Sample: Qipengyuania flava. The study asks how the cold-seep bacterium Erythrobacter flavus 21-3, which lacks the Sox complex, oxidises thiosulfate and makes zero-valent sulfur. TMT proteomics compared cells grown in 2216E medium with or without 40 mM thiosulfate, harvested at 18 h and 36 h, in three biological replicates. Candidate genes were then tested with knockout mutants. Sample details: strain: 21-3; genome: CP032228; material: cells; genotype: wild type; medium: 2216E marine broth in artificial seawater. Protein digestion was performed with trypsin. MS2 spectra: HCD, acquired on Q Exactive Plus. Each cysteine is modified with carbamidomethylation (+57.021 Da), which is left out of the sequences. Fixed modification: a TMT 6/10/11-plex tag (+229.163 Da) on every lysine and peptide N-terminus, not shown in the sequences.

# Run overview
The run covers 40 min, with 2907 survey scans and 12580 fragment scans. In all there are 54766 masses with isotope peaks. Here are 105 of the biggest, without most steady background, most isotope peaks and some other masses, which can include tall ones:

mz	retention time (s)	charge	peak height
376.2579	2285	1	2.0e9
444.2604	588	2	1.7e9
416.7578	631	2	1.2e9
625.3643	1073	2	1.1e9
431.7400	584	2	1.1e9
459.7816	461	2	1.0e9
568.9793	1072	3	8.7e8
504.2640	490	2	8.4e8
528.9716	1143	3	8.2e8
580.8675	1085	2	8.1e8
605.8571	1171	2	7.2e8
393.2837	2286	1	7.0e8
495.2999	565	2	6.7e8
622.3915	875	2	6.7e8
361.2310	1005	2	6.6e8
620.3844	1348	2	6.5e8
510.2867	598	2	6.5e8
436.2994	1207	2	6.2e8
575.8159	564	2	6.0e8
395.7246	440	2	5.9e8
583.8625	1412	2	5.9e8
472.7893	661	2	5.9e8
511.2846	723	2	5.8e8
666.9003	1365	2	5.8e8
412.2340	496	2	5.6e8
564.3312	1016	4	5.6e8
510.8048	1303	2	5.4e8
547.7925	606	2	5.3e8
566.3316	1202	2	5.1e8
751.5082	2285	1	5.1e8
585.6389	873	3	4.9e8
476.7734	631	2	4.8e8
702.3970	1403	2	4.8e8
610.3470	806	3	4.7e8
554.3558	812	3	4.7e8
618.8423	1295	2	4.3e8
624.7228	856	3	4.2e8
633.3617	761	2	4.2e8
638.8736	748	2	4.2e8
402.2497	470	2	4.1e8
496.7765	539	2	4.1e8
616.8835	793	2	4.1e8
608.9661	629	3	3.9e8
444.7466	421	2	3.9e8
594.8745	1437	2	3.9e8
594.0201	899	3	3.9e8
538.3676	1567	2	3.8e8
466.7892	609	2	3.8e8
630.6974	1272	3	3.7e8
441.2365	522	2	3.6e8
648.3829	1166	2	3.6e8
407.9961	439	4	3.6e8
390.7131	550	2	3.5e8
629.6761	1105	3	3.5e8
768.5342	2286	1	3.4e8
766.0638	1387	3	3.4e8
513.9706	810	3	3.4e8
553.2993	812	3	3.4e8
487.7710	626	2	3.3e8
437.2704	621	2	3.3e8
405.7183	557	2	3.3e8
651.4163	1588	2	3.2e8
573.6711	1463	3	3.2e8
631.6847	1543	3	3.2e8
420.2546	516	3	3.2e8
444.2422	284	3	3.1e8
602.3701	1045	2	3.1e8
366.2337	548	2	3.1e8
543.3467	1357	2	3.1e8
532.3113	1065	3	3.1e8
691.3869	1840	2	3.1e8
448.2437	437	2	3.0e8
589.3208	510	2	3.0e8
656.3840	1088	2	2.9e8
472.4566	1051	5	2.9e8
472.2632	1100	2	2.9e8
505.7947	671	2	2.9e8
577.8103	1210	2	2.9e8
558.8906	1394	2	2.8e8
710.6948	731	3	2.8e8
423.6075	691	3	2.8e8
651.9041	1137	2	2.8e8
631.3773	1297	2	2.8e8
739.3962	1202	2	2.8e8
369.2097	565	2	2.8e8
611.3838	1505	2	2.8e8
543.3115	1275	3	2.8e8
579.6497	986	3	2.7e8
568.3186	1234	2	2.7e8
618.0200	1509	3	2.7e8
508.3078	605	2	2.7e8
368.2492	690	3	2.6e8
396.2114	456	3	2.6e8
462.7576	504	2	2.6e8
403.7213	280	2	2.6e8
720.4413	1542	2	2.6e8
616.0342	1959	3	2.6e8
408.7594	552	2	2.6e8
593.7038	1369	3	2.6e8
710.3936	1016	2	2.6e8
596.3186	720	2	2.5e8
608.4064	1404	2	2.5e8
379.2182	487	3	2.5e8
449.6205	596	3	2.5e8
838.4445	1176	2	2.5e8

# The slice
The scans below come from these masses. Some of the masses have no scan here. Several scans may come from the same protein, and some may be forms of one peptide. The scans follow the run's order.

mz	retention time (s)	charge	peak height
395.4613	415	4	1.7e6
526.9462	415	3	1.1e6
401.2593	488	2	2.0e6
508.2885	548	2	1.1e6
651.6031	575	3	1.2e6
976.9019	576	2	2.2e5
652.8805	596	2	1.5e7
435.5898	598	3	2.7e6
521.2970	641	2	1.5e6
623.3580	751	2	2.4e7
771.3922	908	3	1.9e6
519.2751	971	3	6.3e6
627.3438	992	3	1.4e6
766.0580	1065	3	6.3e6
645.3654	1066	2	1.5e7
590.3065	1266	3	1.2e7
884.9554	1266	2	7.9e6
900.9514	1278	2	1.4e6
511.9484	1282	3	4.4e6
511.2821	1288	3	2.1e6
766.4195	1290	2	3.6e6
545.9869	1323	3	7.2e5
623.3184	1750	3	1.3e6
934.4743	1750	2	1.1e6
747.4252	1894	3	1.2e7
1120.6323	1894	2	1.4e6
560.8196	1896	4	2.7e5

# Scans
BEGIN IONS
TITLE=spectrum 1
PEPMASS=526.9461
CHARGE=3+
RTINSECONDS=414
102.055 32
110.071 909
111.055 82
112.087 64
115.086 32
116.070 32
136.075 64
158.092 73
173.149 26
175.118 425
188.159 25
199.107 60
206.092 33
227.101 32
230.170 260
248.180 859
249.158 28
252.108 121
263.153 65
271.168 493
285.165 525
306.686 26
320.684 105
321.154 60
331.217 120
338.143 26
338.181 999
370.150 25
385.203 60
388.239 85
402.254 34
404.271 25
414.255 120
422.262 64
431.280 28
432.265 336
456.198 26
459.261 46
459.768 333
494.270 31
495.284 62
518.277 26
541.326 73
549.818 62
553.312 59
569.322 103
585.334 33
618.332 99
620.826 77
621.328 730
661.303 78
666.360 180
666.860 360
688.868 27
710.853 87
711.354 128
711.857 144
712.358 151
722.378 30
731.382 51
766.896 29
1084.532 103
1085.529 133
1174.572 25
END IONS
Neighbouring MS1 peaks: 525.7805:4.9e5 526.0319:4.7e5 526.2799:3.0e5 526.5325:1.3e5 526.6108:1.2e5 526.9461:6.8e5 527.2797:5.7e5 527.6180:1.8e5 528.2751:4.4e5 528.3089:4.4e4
Proposed sequence: SKEDAHDYR (fairly confident, 95%)
Source protein: Aspartyl/glutamyl-tRNA(Asn/Gln) amidotransferase subunit B (gatB, A0A5P6NAG8, Qipengyuania flava)
Interpreted peaks:
102.06: immonium E
110.07: immonium H
112.09: immonium R-NH3
136.08: immonium Y
158.09: y1-NH3
175.12: y1
230.17: intact tag
321.15: y2-NH3
338.18: y2
402.25: b3++
459.77: b4++
495.28: b5++
621.33: b7++
661.30: y5

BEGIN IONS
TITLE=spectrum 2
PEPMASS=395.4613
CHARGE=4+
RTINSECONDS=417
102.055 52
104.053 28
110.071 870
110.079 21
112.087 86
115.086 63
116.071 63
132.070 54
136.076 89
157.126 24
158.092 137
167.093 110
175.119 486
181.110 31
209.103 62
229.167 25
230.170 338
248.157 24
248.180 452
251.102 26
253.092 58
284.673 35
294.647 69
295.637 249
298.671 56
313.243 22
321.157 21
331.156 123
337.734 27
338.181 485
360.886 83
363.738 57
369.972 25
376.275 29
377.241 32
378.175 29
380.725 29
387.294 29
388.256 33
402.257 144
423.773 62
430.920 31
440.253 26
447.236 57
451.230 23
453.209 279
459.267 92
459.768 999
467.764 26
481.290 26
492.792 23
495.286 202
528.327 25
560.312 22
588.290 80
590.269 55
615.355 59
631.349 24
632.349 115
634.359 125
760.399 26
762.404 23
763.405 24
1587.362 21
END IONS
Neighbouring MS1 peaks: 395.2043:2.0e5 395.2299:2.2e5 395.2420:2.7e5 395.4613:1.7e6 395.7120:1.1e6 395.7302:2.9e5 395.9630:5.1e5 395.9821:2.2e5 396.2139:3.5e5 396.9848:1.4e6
Same neutral mass as scan 1, in a different charge state and at about the same time. Recurring here: that scan's b3++, b4++, b5++, y1 and y2.
Proposed sequence: SKEDAHDYR (confident, 99%)
Source protein: Aspartyl/glutamyl-tRNA(Asn/Gln) amidotransferase subunit B (gatB, A0A5P6NAG8, Qipengyuania flava)
Interpreted peaks:
102.06: immonium E
110.07: immonium H
112.09: immonium R-NH3
136.08: immonium Y
158.09: y1-NH3
175.12: y1
181.11: internal AH-CO
209.10: internal AH
230.17: intact tag
253.09: internal HD
295.64: y4++
321.16: y2-NH3
331.16: y5++
337.73: b2++
338.18: y2
402.26: b3++
453.21: y3
459.77: b4++
495.29: b5++
590.27: y4

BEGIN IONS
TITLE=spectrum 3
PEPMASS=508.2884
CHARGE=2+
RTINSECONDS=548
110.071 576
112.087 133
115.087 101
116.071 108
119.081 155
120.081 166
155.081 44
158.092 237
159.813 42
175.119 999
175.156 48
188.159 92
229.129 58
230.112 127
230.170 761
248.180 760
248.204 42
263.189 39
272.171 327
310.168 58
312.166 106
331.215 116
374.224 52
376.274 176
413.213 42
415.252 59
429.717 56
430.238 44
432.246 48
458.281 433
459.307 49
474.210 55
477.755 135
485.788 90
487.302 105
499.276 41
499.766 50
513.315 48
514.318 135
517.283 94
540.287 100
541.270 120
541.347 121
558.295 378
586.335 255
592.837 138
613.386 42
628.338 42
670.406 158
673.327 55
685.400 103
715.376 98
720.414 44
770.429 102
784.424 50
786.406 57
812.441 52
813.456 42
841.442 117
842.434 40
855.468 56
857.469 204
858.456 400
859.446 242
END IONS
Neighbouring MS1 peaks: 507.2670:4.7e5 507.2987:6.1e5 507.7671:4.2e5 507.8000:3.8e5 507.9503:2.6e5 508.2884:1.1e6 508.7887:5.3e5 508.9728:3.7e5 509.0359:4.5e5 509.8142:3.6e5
Proposed sequence: LDQPSAR (confident, 99%)
Source protein: N-formylglutamate amidohydrolase (D0Y83_12405, A0A5P6ND84, Qipengyuania flava)
Interpreted peaks:
112.09: immonium R-NH3
158.09: y1-NH3
175.12: y1
229.13: y2-NH3
230.17: intact tag
413.21: y4-NH3
430.24: y4
458.28: b2
499.28: precursor-H2O++
540.29: y5-H2O
541.27: y5-NH3
558.30: y5
586.34: b3
673.33: y6
770.43: b5

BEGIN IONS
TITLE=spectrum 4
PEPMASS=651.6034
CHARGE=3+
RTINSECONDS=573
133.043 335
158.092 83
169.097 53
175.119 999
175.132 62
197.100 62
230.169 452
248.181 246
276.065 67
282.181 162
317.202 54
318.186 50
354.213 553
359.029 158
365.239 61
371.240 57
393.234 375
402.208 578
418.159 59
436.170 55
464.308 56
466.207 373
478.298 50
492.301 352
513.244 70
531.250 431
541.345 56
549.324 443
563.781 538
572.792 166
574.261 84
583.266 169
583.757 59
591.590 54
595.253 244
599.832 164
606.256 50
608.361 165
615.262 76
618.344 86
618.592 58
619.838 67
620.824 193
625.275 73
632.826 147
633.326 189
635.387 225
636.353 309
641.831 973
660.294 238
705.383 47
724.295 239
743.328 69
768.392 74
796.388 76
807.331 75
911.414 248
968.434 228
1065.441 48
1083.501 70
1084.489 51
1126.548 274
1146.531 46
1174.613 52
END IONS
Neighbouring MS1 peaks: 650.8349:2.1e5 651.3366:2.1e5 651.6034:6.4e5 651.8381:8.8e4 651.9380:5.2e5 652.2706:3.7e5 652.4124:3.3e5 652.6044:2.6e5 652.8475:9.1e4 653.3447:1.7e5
Proposed sequence: YVGSCDGNM[Oxidation]EEGSM[Oxidation]R (confident, 99%)
Source protein: Aspartyl/glutamyl-tRNA(Asn/Gln) amidotransferase subunit B (gatB, A0A5P6NAG8, Qipengyuania flava)
Interpreted peaks:
133.04: immonium C(cam)
158.09: y1-NH3
175.12: y1
230.17: intact tag
365.24: a1
393.23: b1
402.21: y4-CH4SO
436.17: y7++
464.31: a2
466.21: y4
492.30: b2
531.25: y5-CH4SO
549.32: b3
595.25: y5
608.36: a4
618.34: b4-H2O
636.35: b4
660.29: y6-CH4SO
724.30: y6
768.39: a5
796.39: b5
807.33: y7-CH4SO
911.41: b6
968.43: b7
1065.44: b8-NH3

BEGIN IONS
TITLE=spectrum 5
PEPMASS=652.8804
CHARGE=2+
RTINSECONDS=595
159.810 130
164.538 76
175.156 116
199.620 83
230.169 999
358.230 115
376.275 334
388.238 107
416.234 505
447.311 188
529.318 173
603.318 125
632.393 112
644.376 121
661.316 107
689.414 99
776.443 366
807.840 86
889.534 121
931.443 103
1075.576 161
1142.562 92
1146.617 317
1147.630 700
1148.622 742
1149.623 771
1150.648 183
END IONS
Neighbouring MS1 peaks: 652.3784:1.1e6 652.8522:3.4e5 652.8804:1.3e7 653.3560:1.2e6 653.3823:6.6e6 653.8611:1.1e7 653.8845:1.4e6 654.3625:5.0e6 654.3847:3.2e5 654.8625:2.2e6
Proposed sequence: GEISGGQAK (fairly confident, 95%)
Source protein: Aspartyl/glutamyl-tRNA(Asn/Gln) amidotransferase subunit B (gatB, A0A5P6NAG8, Qipengyuania flava)
Interpreted peaks:
230.17: intact tag
376.28: y1
388.24: a2
416.23: b2
447.31: y2
529.32: b3
632.39: y4
689.41: y5
776.44: y6
889.53: y7

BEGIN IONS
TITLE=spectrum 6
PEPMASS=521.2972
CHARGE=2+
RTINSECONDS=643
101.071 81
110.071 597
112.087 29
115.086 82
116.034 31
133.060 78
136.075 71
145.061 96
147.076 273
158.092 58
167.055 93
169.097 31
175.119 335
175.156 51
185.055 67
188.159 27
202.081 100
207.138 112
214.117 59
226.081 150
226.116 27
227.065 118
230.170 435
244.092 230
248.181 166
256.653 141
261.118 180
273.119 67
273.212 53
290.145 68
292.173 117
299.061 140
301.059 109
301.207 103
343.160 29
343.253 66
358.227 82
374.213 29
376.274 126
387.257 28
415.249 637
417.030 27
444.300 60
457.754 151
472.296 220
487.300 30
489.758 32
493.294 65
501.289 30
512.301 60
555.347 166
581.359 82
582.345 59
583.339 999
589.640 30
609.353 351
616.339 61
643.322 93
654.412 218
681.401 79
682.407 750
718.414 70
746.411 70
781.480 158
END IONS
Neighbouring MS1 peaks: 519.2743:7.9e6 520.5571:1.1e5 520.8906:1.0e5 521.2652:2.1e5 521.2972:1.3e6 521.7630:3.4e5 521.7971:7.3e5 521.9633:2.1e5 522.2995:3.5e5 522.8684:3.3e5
Proposed sequence: ANPAVVNQ (confident, 99%)
Source protein: Aspartyl/glutamyl-tRNA(Asn/Gln) amidotransferase subunit B (gatB, A0A5P6NAG8, Qipengyuania flava)
Interpreted peaks:
101.07: immonium Q
147.08: y1
230.17: intact tag
244.09: y2-NH3
261.12: y2
273.21: a1
301.21: b1
343.16: y3-NH3
387.26: a2
415.25: b2
512.30: b3
555.35: a4
583.34: b4
654.41: a5
682.41: b5
781.48: b6

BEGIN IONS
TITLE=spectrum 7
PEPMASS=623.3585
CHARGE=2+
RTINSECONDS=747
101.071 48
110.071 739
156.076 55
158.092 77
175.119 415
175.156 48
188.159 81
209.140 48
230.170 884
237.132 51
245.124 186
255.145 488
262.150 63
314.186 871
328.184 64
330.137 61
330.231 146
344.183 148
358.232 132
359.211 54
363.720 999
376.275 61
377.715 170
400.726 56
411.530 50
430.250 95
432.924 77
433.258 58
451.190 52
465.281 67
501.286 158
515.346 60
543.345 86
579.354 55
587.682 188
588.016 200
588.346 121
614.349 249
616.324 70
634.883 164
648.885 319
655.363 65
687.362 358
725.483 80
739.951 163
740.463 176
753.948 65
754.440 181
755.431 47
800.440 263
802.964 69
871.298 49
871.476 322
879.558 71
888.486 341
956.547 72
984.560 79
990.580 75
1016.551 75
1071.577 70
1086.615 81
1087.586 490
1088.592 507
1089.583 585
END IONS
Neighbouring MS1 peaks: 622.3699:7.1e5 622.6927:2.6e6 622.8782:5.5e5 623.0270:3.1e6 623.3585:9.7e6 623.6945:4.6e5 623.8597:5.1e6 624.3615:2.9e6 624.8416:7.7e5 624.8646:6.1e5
Proposed sequence: QGSNALAISR (confident, 99%)
Source protein: Heavy-metal-associated domain-containing protein (D0Y83_13750, A0A5P6NE34, Qipengyuania flava)
Interpreted peaks:
101.07: immonium Q
158.09: y1-NH3
175.12: y1
230.17: intact tag
245.12: y2-NH3
262.15: y2
330.23: a1
358.23: b1
363.72: y7-H2O++
614.35: precursor-H2O++
616.32: b4
687.36: b5
800.44: b6
871.48: b7
888.49: y9
984.56: b8

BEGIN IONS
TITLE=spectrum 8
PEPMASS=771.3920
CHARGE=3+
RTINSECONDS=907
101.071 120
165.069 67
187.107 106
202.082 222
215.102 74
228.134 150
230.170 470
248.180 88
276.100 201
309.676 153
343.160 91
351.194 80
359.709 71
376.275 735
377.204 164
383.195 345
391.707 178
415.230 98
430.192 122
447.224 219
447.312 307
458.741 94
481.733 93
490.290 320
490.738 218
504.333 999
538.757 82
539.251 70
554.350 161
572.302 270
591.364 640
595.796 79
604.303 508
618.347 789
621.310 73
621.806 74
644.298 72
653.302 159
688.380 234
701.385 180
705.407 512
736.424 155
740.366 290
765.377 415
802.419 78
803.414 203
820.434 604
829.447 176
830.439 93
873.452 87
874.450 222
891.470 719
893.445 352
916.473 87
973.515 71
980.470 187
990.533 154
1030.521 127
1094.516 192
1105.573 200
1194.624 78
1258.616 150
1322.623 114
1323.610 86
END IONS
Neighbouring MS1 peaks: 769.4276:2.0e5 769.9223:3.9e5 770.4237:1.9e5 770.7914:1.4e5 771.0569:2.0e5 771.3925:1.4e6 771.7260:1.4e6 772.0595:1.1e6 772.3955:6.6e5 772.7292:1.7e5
Proposed sequence: M[Oxidation]IQM[Oxidation]QSNLDVADNSGAK (confident, 99%)
Source protein: Large ribosomal subunit protein uL14 (rplN, A0A222ETF0, Qipengyuania flava)
Interpreted peaks:
101.07: immonium Q
187.11: internal DV-CO
202.08: internal SN
215.10: internal DV
228.13: internal NL
230.17: intact tag
276.10: internal QM[Oxidation]
343.16: internal NLD
376.28: y1
377.20: b1
430.19: internal SNLD
447.31: y2
490.29: b2
504.33: y3
554.35: b3-CH4SO
591.36: y4
618.35: b3
688.38: y5-NH3
701.39: b4-CH4SO
705.41: y5
765.38: b4
802.42: y6-H2O
803.41: y6-NH3
820.43: y6
829.45: b5-CH4SO
873.45: y7-H2O
874.45: y7-NH3
891.47: y7
893.45: b5
916.47: b6-CH4SO
973.52: y8-NH3
980.47: b6
990.53: y8
1030.52: b7-CH4SO
1094.52: b7
1105.57: y9
1322.62: b9

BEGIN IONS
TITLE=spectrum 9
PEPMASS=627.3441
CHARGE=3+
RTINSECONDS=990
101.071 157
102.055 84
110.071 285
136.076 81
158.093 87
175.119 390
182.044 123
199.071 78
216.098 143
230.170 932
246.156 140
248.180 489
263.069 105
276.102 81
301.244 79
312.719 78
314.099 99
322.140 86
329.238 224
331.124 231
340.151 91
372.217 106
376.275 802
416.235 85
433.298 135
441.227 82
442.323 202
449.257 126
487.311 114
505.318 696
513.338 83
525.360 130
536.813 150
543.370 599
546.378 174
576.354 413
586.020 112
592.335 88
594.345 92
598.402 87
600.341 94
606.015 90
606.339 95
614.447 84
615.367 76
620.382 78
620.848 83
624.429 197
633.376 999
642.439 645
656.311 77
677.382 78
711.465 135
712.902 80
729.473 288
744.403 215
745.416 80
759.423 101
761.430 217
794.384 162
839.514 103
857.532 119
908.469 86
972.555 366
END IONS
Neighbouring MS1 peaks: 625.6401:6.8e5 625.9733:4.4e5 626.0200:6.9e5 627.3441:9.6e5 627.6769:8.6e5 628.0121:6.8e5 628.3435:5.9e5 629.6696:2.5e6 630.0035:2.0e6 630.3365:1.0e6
Proposed sequence: VLTVSQDM[Oxidation]QGAEK (confident, 99%)
Source protein: TlpA family protein disulfide reductase (D0Y83_07335, A0A5P6NF56, Qipengyuania flava)
Interpreted peaks:
101.07: immonium Q
102.06: immonium E
216.10: internal SQ
230.17: intact tag
263.07: internal DM[Oxidation]
276.10: internal M[Oxidation]Q
301.24: a1
329.24: b1
331.12: internal SQD
372.22: y5-H2O++
376.28: y1
442.32: b2
487.31: y2-H2O
505.32: y2
525.36: b3-H2O
543.37: b3
576.35: y3
606.02: precursor-CH4SO+++
614.45: a4
615.37: y4-H2O
624.43: b4-H2O
633.38: y4
642.44: b4
711.47: b5-H2O
729.47: b5
744.40: y5-NH3
761.43: y5
839.51: b6-H2O
857.53: b6
908.47: y6
972.56: b7

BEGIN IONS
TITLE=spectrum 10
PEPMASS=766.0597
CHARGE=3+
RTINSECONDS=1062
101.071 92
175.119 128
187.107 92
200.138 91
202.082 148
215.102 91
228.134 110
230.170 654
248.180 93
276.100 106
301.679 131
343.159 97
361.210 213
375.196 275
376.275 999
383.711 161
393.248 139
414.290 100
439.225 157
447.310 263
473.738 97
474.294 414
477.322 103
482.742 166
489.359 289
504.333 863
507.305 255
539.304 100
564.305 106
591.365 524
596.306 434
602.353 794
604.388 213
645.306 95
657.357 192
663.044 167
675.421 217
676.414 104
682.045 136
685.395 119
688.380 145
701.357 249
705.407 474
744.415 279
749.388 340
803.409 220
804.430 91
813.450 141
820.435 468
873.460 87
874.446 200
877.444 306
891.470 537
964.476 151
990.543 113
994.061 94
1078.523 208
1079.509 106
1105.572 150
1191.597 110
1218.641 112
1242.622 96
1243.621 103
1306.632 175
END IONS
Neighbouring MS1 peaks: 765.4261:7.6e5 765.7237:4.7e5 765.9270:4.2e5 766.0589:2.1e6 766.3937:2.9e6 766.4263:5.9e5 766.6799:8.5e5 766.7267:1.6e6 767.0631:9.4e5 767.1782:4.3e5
Relative to scan 8, this peptide measures about 16.00 Da lighter. Shared peaks include scan 8's y2, y3, y4, y5, y6, y7, y8 and y9. Shifted by that mass: that scan's b1 to 361.21, b2 to 474.29, b3 to 602.35, b4 to 749.39, b5 to 877.44.
Proposed sequence: MIQM[Oxidation]QSNLDVADNSGAK (confident, 99%)
Source protein: Large ribosomal subunit protein uL14 (rplN, A0A222ETF0, Qipengyuania flava)
Interpreted peaks:
101.07: immonium Q
187.11: internal DV-CO
200.14: internal NL-CO
202.08: internal SN
215.10: internal DV
228.13: internal NL
230.17: intact tag
276.10: internal QM[Oxidation]
343.16: internal NLD
361.21: b1
376.28: y1
447.31: y2
474.29: b2
504.33: y3
591.37: y4
602.35: b3
688.38: y5-NH3
701.36: y12-H2O++
705.41: y5
749.39: b4
803.41: y6-NH3
813.45: b5-CH4SO
820.44: y6
873.46: y7-H2O
874.45: y7-NH3
877.44: b5
891.47: y7
964.48: b6
990.54: y8
1078.52: b7
1105.57: y9
1191.60: b8
1218.64: y10
1306.63: b9

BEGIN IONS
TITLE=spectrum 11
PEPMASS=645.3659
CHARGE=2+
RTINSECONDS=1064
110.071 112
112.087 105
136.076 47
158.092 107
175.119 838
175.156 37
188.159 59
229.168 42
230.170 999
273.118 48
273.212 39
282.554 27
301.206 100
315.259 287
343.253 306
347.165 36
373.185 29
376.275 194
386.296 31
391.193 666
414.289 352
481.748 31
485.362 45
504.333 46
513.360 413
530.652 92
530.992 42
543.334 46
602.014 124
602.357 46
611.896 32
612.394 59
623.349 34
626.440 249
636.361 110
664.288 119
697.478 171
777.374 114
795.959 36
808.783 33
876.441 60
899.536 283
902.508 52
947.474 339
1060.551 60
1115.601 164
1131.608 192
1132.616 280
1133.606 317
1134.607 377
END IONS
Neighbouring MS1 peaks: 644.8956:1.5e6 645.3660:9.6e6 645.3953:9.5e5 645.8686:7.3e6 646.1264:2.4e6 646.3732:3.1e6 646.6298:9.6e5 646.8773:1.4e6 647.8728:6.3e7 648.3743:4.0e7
Proposed sequence: IAVIASDTDR (confident, 99%)
Source protein: Sulfite reductase (cysI, A0A3T1CKI9, Qipengyuania flava)
Interpreted peaks:
112.09: immonium R-NH3
158.09: y1-NH3
175.12: y1
230.17: intact tag
273.12: y2-NH3
315.26: a1
343.25: b1
373.19: y3-H2O
386.30: a2
391.19: y3
414.29: b2
485.36: a3
513.36: b3
626.44: b4
636.36: precursor-H2O++
664.29: y6
697.48: b5
777.37: y7
876.44: y8
899.54: b7
947.47: y9
1115.60: b9

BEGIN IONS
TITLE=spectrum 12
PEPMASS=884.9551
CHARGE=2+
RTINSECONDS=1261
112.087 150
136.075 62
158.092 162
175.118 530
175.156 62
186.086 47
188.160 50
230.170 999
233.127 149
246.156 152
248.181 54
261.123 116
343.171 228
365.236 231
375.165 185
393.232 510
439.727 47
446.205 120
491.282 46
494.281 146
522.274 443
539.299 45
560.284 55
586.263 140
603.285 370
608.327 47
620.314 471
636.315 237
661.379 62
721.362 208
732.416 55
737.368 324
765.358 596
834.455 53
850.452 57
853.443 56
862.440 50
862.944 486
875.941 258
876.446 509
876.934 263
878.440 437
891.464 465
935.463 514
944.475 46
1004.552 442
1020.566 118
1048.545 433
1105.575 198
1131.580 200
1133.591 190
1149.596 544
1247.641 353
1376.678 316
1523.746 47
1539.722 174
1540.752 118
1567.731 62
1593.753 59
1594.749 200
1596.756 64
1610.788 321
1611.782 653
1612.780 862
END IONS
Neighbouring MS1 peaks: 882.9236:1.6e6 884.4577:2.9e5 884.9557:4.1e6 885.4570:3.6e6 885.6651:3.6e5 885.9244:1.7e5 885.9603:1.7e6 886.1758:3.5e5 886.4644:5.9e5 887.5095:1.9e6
Proposed sequence: YENELGLTPYNAR (confident, 99%)
Source protein: Aspartyl/glutamyl-tRNA(Asn/Gln) amidotransferase subunit B (gatB, A0A5P6NAG8, Qipengyuania flava)
Interpreted peaks:
112.09: immonium R-NH3
136.08: immonium Y
158.09: y1-NH3
175.12: y1
186.09: internal NA
230.17: intact tag
233.13: internal PY-CO
246.16: y2
261.12: internal PY
343.17: y3-NH3
365.24: a1
375.17: internal PYN
393.23: b1
446.21: internal PYNA
494.28: a2
522.27: b2
603.29: y5-NH3
608.33: a3
620.31: y5
636.32: b3
721.36: y6
737.37: a4
765.36: b4
850.45: a5
875.94: precursor-H2O++
876.45: precursor-NH3++
878.44: b5
891.46: y8
935.46: b6
1004.55: y9
1048.55: b7
1131.58: b8-H2O
1133.59: y10
1149.60: b8
1247.64: y11
1376.68: y12
1523.75: b11

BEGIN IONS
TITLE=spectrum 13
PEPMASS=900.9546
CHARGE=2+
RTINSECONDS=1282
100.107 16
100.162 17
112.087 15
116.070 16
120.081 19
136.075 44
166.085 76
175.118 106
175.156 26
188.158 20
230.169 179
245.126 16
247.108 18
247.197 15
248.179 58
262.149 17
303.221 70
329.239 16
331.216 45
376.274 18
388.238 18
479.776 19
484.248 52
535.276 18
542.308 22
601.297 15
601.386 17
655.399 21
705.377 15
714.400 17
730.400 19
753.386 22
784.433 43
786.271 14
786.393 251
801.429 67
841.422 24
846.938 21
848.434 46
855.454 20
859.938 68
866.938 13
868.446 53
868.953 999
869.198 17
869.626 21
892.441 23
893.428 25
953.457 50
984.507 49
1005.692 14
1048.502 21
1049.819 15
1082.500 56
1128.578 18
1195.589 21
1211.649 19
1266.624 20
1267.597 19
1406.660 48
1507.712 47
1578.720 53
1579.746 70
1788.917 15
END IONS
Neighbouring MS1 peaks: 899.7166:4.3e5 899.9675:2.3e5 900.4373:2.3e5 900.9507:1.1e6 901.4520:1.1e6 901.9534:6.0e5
Proposed sequence: TGM[Oxidation]AIEAEINTYSR (confident, 99%)
Source protein: Aspartyl/glutamyl-tRNA(Asn/Gln) amidotransferase subunit B (gatB, A0A5P6NAG8, Qipengyuania flava)
Interpreted peaks:
112.09: immonium R-NH3
136.08: immonium Y
175.12: y1
230.17: intact tag
245.13: y2-NH3
262.15: y2
303.22: a1
331.22: b1
388.24: b2
535.28: b3
542.31: b4-CH4SO
655.40: b5-CH4SO
753.39: y6
784.43: b6-CH4SO
848.43: b6
868.95: precursor-CH4SO++
892.44: precursor-NH3++
953.46: y8
1082.50: y9
1195.59: y10
1211.65: b10-CH4SO
1266.62: y11

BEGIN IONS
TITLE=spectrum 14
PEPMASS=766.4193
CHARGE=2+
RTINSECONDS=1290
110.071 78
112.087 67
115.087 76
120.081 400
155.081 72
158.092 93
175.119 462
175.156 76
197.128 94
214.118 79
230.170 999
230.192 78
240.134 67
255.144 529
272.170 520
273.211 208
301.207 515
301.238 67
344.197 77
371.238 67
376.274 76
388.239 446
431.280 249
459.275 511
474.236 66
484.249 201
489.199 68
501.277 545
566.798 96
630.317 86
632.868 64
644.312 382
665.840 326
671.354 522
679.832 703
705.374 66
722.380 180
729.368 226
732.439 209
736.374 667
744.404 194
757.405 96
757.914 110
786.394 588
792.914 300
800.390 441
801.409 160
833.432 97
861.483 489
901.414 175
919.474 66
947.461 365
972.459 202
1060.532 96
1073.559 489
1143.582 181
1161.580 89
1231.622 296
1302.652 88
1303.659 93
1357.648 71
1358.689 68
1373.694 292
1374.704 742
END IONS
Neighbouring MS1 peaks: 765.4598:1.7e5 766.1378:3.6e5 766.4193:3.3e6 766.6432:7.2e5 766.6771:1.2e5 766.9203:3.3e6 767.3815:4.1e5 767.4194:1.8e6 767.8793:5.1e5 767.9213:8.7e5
Proposed sequence: ASAPDEFITVPR (confident, 99%)
Source protein: LexA family transcriptional regulator (D0Y83_13545, A0A5P6NDW0, Qipengyuania flava)
Interpreted peaks:
112.09: immonium R-NH3
120.08: immonium F
158.09: y1-NH3
175.12: y1
197.13: internal VP
230.17: intact tag
255.14: y2-NH3
272.17: y2
273.21: a1
301.21: b1
371.24: y3
388.24: b2
431.28: a3
459.28: b3
489.20: internal PDEF
671.35: b5
732.44: y6
757.41: precursor-H2O++
757.91: precursor-NH3++
800.39: b6
861.48: y7
919.47: a7
947.46: b7
1060.53: b8
1073.56: y9
1143.58: b9-H2O
1161.58: b9
1231.62: y11

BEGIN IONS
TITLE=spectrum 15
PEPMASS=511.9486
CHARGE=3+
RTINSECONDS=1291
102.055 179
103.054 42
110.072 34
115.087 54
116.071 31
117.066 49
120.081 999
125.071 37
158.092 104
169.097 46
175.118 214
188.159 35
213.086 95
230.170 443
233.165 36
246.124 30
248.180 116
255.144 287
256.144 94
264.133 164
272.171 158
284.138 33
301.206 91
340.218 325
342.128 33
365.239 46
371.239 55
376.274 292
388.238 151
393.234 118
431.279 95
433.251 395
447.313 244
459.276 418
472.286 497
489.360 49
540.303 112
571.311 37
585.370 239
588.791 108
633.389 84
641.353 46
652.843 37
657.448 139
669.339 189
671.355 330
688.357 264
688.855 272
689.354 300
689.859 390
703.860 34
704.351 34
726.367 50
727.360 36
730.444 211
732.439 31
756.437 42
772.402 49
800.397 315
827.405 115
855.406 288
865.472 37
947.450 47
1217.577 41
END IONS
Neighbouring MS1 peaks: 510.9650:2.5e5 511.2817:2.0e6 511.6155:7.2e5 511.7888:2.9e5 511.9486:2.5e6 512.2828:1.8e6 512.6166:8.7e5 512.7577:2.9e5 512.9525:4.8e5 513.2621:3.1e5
Proposed sequence: ASAPDEFITVPR picked at isotope +2 (confident, 99%)
Source protein: LexA family transcriptional regulator (D0Y83_13545, A0A5P6NDW0, Qipengyuania flava)
Interpreted peaks:
102.06: immonium E
120.08: immonium F
158.09: y1-NH3
169.10: internal AP
175.12: y1
213.09: internal PD
230.17: intact tag
255.14: y2-NH3
272.17: y2
301.21: b1
342.13: internal PDE
371.24: y3
388.24: b2
431.28: a3
459.28: b3
472.29: y4
585.37: y5
671.36: b5
732.44: y6
772.40: a6
800.40: b6

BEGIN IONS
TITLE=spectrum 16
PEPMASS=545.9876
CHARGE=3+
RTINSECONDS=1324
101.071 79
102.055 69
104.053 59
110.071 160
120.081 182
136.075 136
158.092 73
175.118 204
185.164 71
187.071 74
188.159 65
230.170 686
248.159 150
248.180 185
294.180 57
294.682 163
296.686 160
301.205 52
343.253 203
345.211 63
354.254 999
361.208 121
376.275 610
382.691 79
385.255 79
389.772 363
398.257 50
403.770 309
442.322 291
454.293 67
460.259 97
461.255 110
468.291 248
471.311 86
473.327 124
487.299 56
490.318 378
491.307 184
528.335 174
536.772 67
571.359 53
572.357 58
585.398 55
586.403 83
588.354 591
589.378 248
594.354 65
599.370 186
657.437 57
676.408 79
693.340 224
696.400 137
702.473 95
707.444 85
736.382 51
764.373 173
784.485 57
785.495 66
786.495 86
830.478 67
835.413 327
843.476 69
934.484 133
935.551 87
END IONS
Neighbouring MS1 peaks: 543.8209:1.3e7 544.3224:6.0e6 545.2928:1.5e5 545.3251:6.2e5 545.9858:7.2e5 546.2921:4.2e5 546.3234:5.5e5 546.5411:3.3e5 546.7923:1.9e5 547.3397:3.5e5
Proposed sequence: FDSNAAVLVNK (fairly confident, 95%)
Source protein: Large ribosomal subunit protein uL14 (rplN, A0A222ETF0, Qipengyuania flava)
Interpreted peaks:
120.08: immonium F
230.17: intact tag
376.28: y1
490.32: y2
572.36: y3-NH3
589.38: y3
693.34: b4
702.47: y4
736.38: a5
764.37: b5
835.41: b6
934.48: b7

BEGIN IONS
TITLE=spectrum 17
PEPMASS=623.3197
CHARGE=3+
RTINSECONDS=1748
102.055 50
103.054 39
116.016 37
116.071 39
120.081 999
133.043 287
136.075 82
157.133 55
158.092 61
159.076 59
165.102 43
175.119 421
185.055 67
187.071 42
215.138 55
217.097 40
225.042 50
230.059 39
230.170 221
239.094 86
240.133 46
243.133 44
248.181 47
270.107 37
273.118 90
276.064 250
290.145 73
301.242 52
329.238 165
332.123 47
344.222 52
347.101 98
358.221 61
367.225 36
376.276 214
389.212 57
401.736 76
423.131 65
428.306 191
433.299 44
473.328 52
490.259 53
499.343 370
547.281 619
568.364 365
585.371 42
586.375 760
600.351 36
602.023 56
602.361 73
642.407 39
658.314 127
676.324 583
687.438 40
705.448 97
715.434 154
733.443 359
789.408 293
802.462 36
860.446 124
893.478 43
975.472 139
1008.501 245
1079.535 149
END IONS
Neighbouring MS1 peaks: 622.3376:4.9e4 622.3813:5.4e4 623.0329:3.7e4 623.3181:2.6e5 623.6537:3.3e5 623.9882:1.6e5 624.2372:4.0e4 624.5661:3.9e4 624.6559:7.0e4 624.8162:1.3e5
Proposed sequence: VVASFCDALEGTVDR (confident, 99%)
Source protein: histidine kinase (EKJ_26140, A0A3T1CL92, Qipengyuania flava)
Interpreted peaks:
102.06: immonium E
120.08: immonium F
133.04: immonium C(cam)
158.09: y1-NH3
159.08: internal AS
175.12: y1
187.07: internal DA
215.14: internal LE-CO
230.17: intact tag
243.13: internal LE
273.12: y2-NH3
276.06: internal CD
290.15: y2
301.24: a1
329.24: b1
347.10: internal CDA
389.21: y3
423.13: internal FCD
428.31: b2
490.26: y4
499.34: b3
547.28: y5
568.36: b4-H2O
586.38: b4
658.31: y6-H2O
676.32: y6
705.45: a5
715.43: b5-H2O
733.44: b5
789.41: y7
860.45: y8
893.48: b6
975.47: y9
1008.50: b7
1079.54: b8

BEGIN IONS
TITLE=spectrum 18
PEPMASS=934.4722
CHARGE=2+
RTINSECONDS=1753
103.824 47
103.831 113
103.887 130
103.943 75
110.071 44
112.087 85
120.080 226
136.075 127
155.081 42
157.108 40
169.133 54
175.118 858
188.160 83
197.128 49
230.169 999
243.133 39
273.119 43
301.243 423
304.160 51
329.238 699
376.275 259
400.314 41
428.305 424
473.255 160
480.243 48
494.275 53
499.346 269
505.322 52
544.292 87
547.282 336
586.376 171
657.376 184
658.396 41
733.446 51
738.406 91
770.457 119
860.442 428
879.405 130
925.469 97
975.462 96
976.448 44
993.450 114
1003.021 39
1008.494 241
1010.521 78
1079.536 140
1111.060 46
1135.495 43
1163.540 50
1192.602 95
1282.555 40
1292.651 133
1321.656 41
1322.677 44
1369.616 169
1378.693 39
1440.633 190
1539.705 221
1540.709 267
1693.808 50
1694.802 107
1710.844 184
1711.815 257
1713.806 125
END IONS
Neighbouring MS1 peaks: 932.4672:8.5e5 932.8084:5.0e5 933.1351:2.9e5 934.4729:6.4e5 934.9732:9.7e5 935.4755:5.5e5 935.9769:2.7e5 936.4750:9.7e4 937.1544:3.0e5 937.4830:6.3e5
Same neutral mass as scan 17, in a different charge state and at about the same time. Recurring here: scan 17's b4, b5, b7, b8, y1, y5, y8 and y9.
Proposed sequence: VVASFCDALEGTVDR (confident, 99%)
Source protein: histidine kinase (EKJ_26140, A0A3T1CL92, Qipengyuania flava)
Interpreted peaks:
112.09: immonium R-NH3
120.08: immonium F
157.11: y1-H2O
175.12: y1
230.17: intact tag
243.13: internal LE
273.12: y2-NH3
301.24: a1
329.24: b1
400.31: a2
428.31: b2
499.35: b3
547.28: y5
586.38: b4
733.45: b5
860.44: y8
925.47: precursor-H2O++
975.46: y9
1008.49: b7
1079.54: b8
1135.50: y10
1192.60: b9
1282.56: y11
1321.66: b10
1369.62: y12
1378.69: b11
1440.63: y13
1539.71: y14
1540.71: y14 isotope
1693.81: b14

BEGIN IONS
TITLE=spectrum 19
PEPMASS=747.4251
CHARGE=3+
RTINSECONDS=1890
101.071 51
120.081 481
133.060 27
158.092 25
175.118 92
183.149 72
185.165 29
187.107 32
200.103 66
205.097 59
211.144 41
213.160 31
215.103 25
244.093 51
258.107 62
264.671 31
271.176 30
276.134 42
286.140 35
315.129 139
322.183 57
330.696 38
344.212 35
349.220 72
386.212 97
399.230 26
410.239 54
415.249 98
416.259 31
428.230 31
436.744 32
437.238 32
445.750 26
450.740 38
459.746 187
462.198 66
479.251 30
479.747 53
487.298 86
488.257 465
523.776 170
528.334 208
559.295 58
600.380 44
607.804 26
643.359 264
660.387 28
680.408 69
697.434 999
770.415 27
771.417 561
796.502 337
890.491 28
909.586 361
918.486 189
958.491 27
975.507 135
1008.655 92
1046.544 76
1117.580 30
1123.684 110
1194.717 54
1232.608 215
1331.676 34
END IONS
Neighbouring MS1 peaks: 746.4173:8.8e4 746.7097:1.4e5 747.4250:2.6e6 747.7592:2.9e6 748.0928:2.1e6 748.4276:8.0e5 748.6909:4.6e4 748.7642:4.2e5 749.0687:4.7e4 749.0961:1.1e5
Proposed sequence: NALDQFGAADVLVPIAQLR (confident, 99%)
Source protein: Heavy-metal-associated domain-containing protein (D0Y83_13750, A0A5P6NE34, Qipengyuania flava)
Interpreted peaks:
101.07: immonium Q
120.08: immonium F
158.09: y1-NH3
175.12: y1
183.15: internal PI-CO
185.17: internal VL-CO
187.11: internal DV-CO
200.10: internal AQ
205.10: internal FG
211.14: internal PI
213.16: internal VL
215.10: internal DV
244.09: internal DQ
258.11: internal AAD
271.18: y2-NH3
276.13: internal QF
286.14: internal ADV
315.13: internal GAAD
344.21: b1
349.22: y6++
399.23: y3-NH3
410.24: internal PIAQ
415.25: b2
416.26: y3
487.30: y4
528.33: b3
600.38: y5
643.36: b4
680.41: y6-NH3
697.43: y6
771.42: b5
796.50: y7
890.49: a6
909.59: y8
918.49: b6
975.51: b7
1008.66: y9
1046.54: b8
1117.58: b9
1123.68: y10
1194.72: y11
1232.61: b10
1331.68: b11

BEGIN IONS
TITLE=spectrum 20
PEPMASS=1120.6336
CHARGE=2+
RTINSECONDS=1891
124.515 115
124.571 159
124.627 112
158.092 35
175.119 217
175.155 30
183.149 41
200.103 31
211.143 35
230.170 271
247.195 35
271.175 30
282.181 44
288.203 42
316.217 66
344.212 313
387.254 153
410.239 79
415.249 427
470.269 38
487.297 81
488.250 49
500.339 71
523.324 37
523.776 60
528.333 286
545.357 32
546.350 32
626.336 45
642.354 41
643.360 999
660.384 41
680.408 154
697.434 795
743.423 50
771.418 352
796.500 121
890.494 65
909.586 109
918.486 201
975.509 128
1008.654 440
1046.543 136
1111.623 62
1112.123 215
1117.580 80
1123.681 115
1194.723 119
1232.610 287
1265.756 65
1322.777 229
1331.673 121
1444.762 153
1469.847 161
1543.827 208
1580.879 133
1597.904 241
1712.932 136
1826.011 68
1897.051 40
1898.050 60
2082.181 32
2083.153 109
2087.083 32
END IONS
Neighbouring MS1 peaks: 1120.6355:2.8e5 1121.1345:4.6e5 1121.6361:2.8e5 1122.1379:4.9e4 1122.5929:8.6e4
Same neutral mass as scan 19, at another charge and at about the same time. The peaks in common include that scan's y1, y4, y6, y7, y8, y9, y10 and y11.
Proposed sequence: NALDQFGAADVLVPIAQLR (confident, 99%)
Source protein: Heavy-metal-associated domain-containing protein (D0Y83_13750, A0A5P6NE34, Qipengyuania flava)
Interpreted peaks:
158.09: y1-NH3
175.12: y1
183.15: internal PI-CO
200.10: internal AQ
211.14: internal PI
230.17: intact tag
271.18: y2-NH3
282.18: internal PIA
288.20: y2
316.22: a1
344.21: b1
387.25: a2
410.24: internal PIAQ
415.25: b2
470.27: y4-NH3
487.30: y4
500.34: a3
523.32: internal PIAQL
528.33: b3
626.34: b4-NH3
643.36: b4
680.41: y6-NH3
697.43: y6
743.42: a5
771.42: b5
796.50: y7
890.49: a6
909.59: y8
918.49: b6
975.51: b7
1008.65: y9
1046.54: b8
1111.62: precursor-H2O++
1112.12: precursor-NH3++
1117.58: b9
1123.68: y10
1194.72: y11
1232.61: b10
1265.76: y12
1322.78: y13
1331.67: b11
1444.76: b12
1469.85: y14
1543.83: b13
1580.88: y15-NH3
1597.90: y15
1712.93: y16
1826.01: y17
1897.05: y18
1898.05: y18 isotope

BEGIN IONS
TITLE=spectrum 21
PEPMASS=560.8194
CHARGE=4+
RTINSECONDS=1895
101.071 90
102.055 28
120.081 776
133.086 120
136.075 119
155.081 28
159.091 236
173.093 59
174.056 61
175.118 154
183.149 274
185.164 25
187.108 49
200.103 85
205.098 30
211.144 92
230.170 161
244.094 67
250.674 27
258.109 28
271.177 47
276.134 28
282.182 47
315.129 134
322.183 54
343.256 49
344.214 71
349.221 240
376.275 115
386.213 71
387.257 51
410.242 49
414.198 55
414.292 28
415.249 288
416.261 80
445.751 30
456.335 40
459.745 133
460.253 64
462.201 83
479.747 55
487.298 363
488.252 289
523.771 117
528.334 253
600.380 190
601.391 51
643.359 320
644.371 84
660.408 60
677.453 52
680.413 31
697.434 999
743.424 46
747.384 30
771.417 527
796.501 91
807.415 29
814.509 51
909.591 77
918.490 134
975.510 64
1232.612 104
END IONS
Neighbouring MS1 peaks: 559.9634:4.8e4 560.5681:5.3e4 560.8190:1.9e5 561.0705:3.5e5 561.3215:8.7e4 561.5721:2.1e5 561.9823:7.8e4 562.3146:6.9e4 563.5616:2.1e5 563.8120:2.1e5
Same neutral mass as scan 20, in a different charge state and at about the same time. The peaks in common include scan 20's b6, b7, b10, y1, y4, y6, y7 and y8.
Proposed sequence: NALDQFGAADVLVPIAQLR (confident, 99%)
Source protein: Heavy-metal-associated domain-containing protein (D0Y83_13750, A0A5P6NE34, Qipengyuania flava)
Interpreted peaks:
101.07: immonium Q
120.08: immonium F
175.12: y1
183.15: internal PI-CO
200.10: internal AQ
205.10: internal FG
211.14: internal PI
230.17: intact tag
244.09: internal DQ
258.11: internal AAD
271.18: y2-NH3
276.13: internal QF
282.18: internal PIA
315.13: internal GAAD
344.21: b1
349.22: y6++
387.26: a2
410.24: internal PIAQ
415.25: b2
416.26: y3
487.30: y4
528.33: b3
600.38: y5
643.36: b4
680.41: y6-NH3
697.43: y6
743.42: a5
771.42: b5
796.50: y7
909.59: y8
918.49: b6
975.51: b7
1232.61: b10

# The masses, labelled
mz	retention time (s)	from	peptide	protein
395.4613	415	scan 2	SKEDAHDYR	gatB
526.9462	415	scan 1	SKEDAHDYR	gatB
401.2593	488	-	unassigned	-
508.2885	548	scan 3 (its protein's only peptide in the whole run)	LDQPSAR	N-formylglutamate amidohydrolase (A0A5P6ND84) (rests on one peptide)
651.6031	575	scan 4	YVGSCDGNM[Oxidation]EEGSM[Oxidation]R	gatB
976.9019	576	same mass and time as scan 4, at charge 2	YVGSCDGNM[Oxidation]EEGSM[Oxidation]R	gatB
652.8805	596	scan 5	GEISGGQAK	gatB
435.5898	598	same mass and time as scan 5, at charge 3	GEISGGQAK	gatB
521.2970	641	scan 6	ANPAVVNQ	gatB
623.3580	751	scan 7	QGSNALAISR	Heavy-metal-associated domain-containing protein (A0A5P6NE34)
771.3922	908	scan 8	M[Oxidation]IQM[Oxidation]QSNLDVADNSGAK	rplN
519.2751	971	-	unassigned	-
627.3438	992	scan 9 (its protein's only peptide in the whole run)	VLTVSQDM[Oxidation]QGAEK	TlpA family protein disulfide reductase (A0A5P6NF56) (rests on one peptide)
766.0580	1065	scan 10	MIQM[Oxidation]QSNLDVADNSGAK	rplN
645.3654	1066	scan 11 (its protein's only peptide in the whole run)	IAVIASDTDR	cysI (rests on one peptide)
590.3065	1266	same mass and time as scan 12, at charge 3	YENELGLTPYNAR	gatB
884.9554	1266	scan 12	YENELGLTPYNAR	gatB
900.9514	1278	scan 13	TGM[Oxidation]AIEAEINTYSR	gatB
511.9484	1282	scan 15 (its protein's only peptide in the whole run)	ASAPDEFITVPR picked at isotope +2	LexA family transcriptional regulator (A0A5P6NDW0) (rests on one peptide)
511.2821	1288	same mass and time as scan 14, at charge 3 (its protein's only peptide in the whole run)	ASAPDEFITVPR	LexA family transcriptional regulator (A0A5P6NDW0) (rests on one peptide)
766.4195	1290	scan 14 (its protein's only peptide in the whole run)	ASAPDEFITVPR	LexA family transcriptional regulator (A0A5P6NDW0) (rests on one peptide)
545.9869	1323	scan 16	FDSNAAVLVNK	rplN
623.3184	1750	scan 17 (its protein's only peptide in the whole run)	VVASFCDALEGTVDR	histidine kinase (A0A3T1CL92) (rests on one peptide)
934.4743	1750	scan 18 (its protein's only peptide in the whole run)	VVASFCDALEGTVDR	histidine kinase (A0A3T1CL92) (rests on one peptide)
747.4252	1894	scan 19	NALDQFGAADVLVPIAQLR	Heavy-metal-associated domain-containing protein (A0A5P6NE34)
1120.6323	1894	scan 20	NALDQFGAADVLVPIAQLR	Heavy-metal-associated domain-containing protein (A0A5P6NE34)
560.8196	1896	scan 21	NALDQFGAADVLVPIAQLR	Heavy-metal-associated domain-containing protein (A0A5P6NE34)

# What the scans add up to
- Scans 1, 2, 4, 5, 6, 12 and 13: 6 peptides of Aspartyl/glutamyl-tRNA(Asn/Gln) amidotransferase subunit B (gatB, A0A5P6NAG8, Qipengyuania flava). These scans cover residues 72-85, 193-207, 276-284, 319-331, 404-412 and 484-491 of its 498 residues.
- Scans 7, 19, 20 and 21: 2 peptides of Heavy-metal-associated domain-containing protein (D0Y83_13750, A0A5P6NE34, Qipengyuania flava). These scans cover residues 206-224 and 414-423 of its 423 residues.
- Scans 8, 10 and 16: 2 peptides of Large ribosomal subunit protein uL14 (rplN, A0A222ETF0, Qipengyuania flava). These scans cover residues 1-17 and 79-89 of its 122 residues.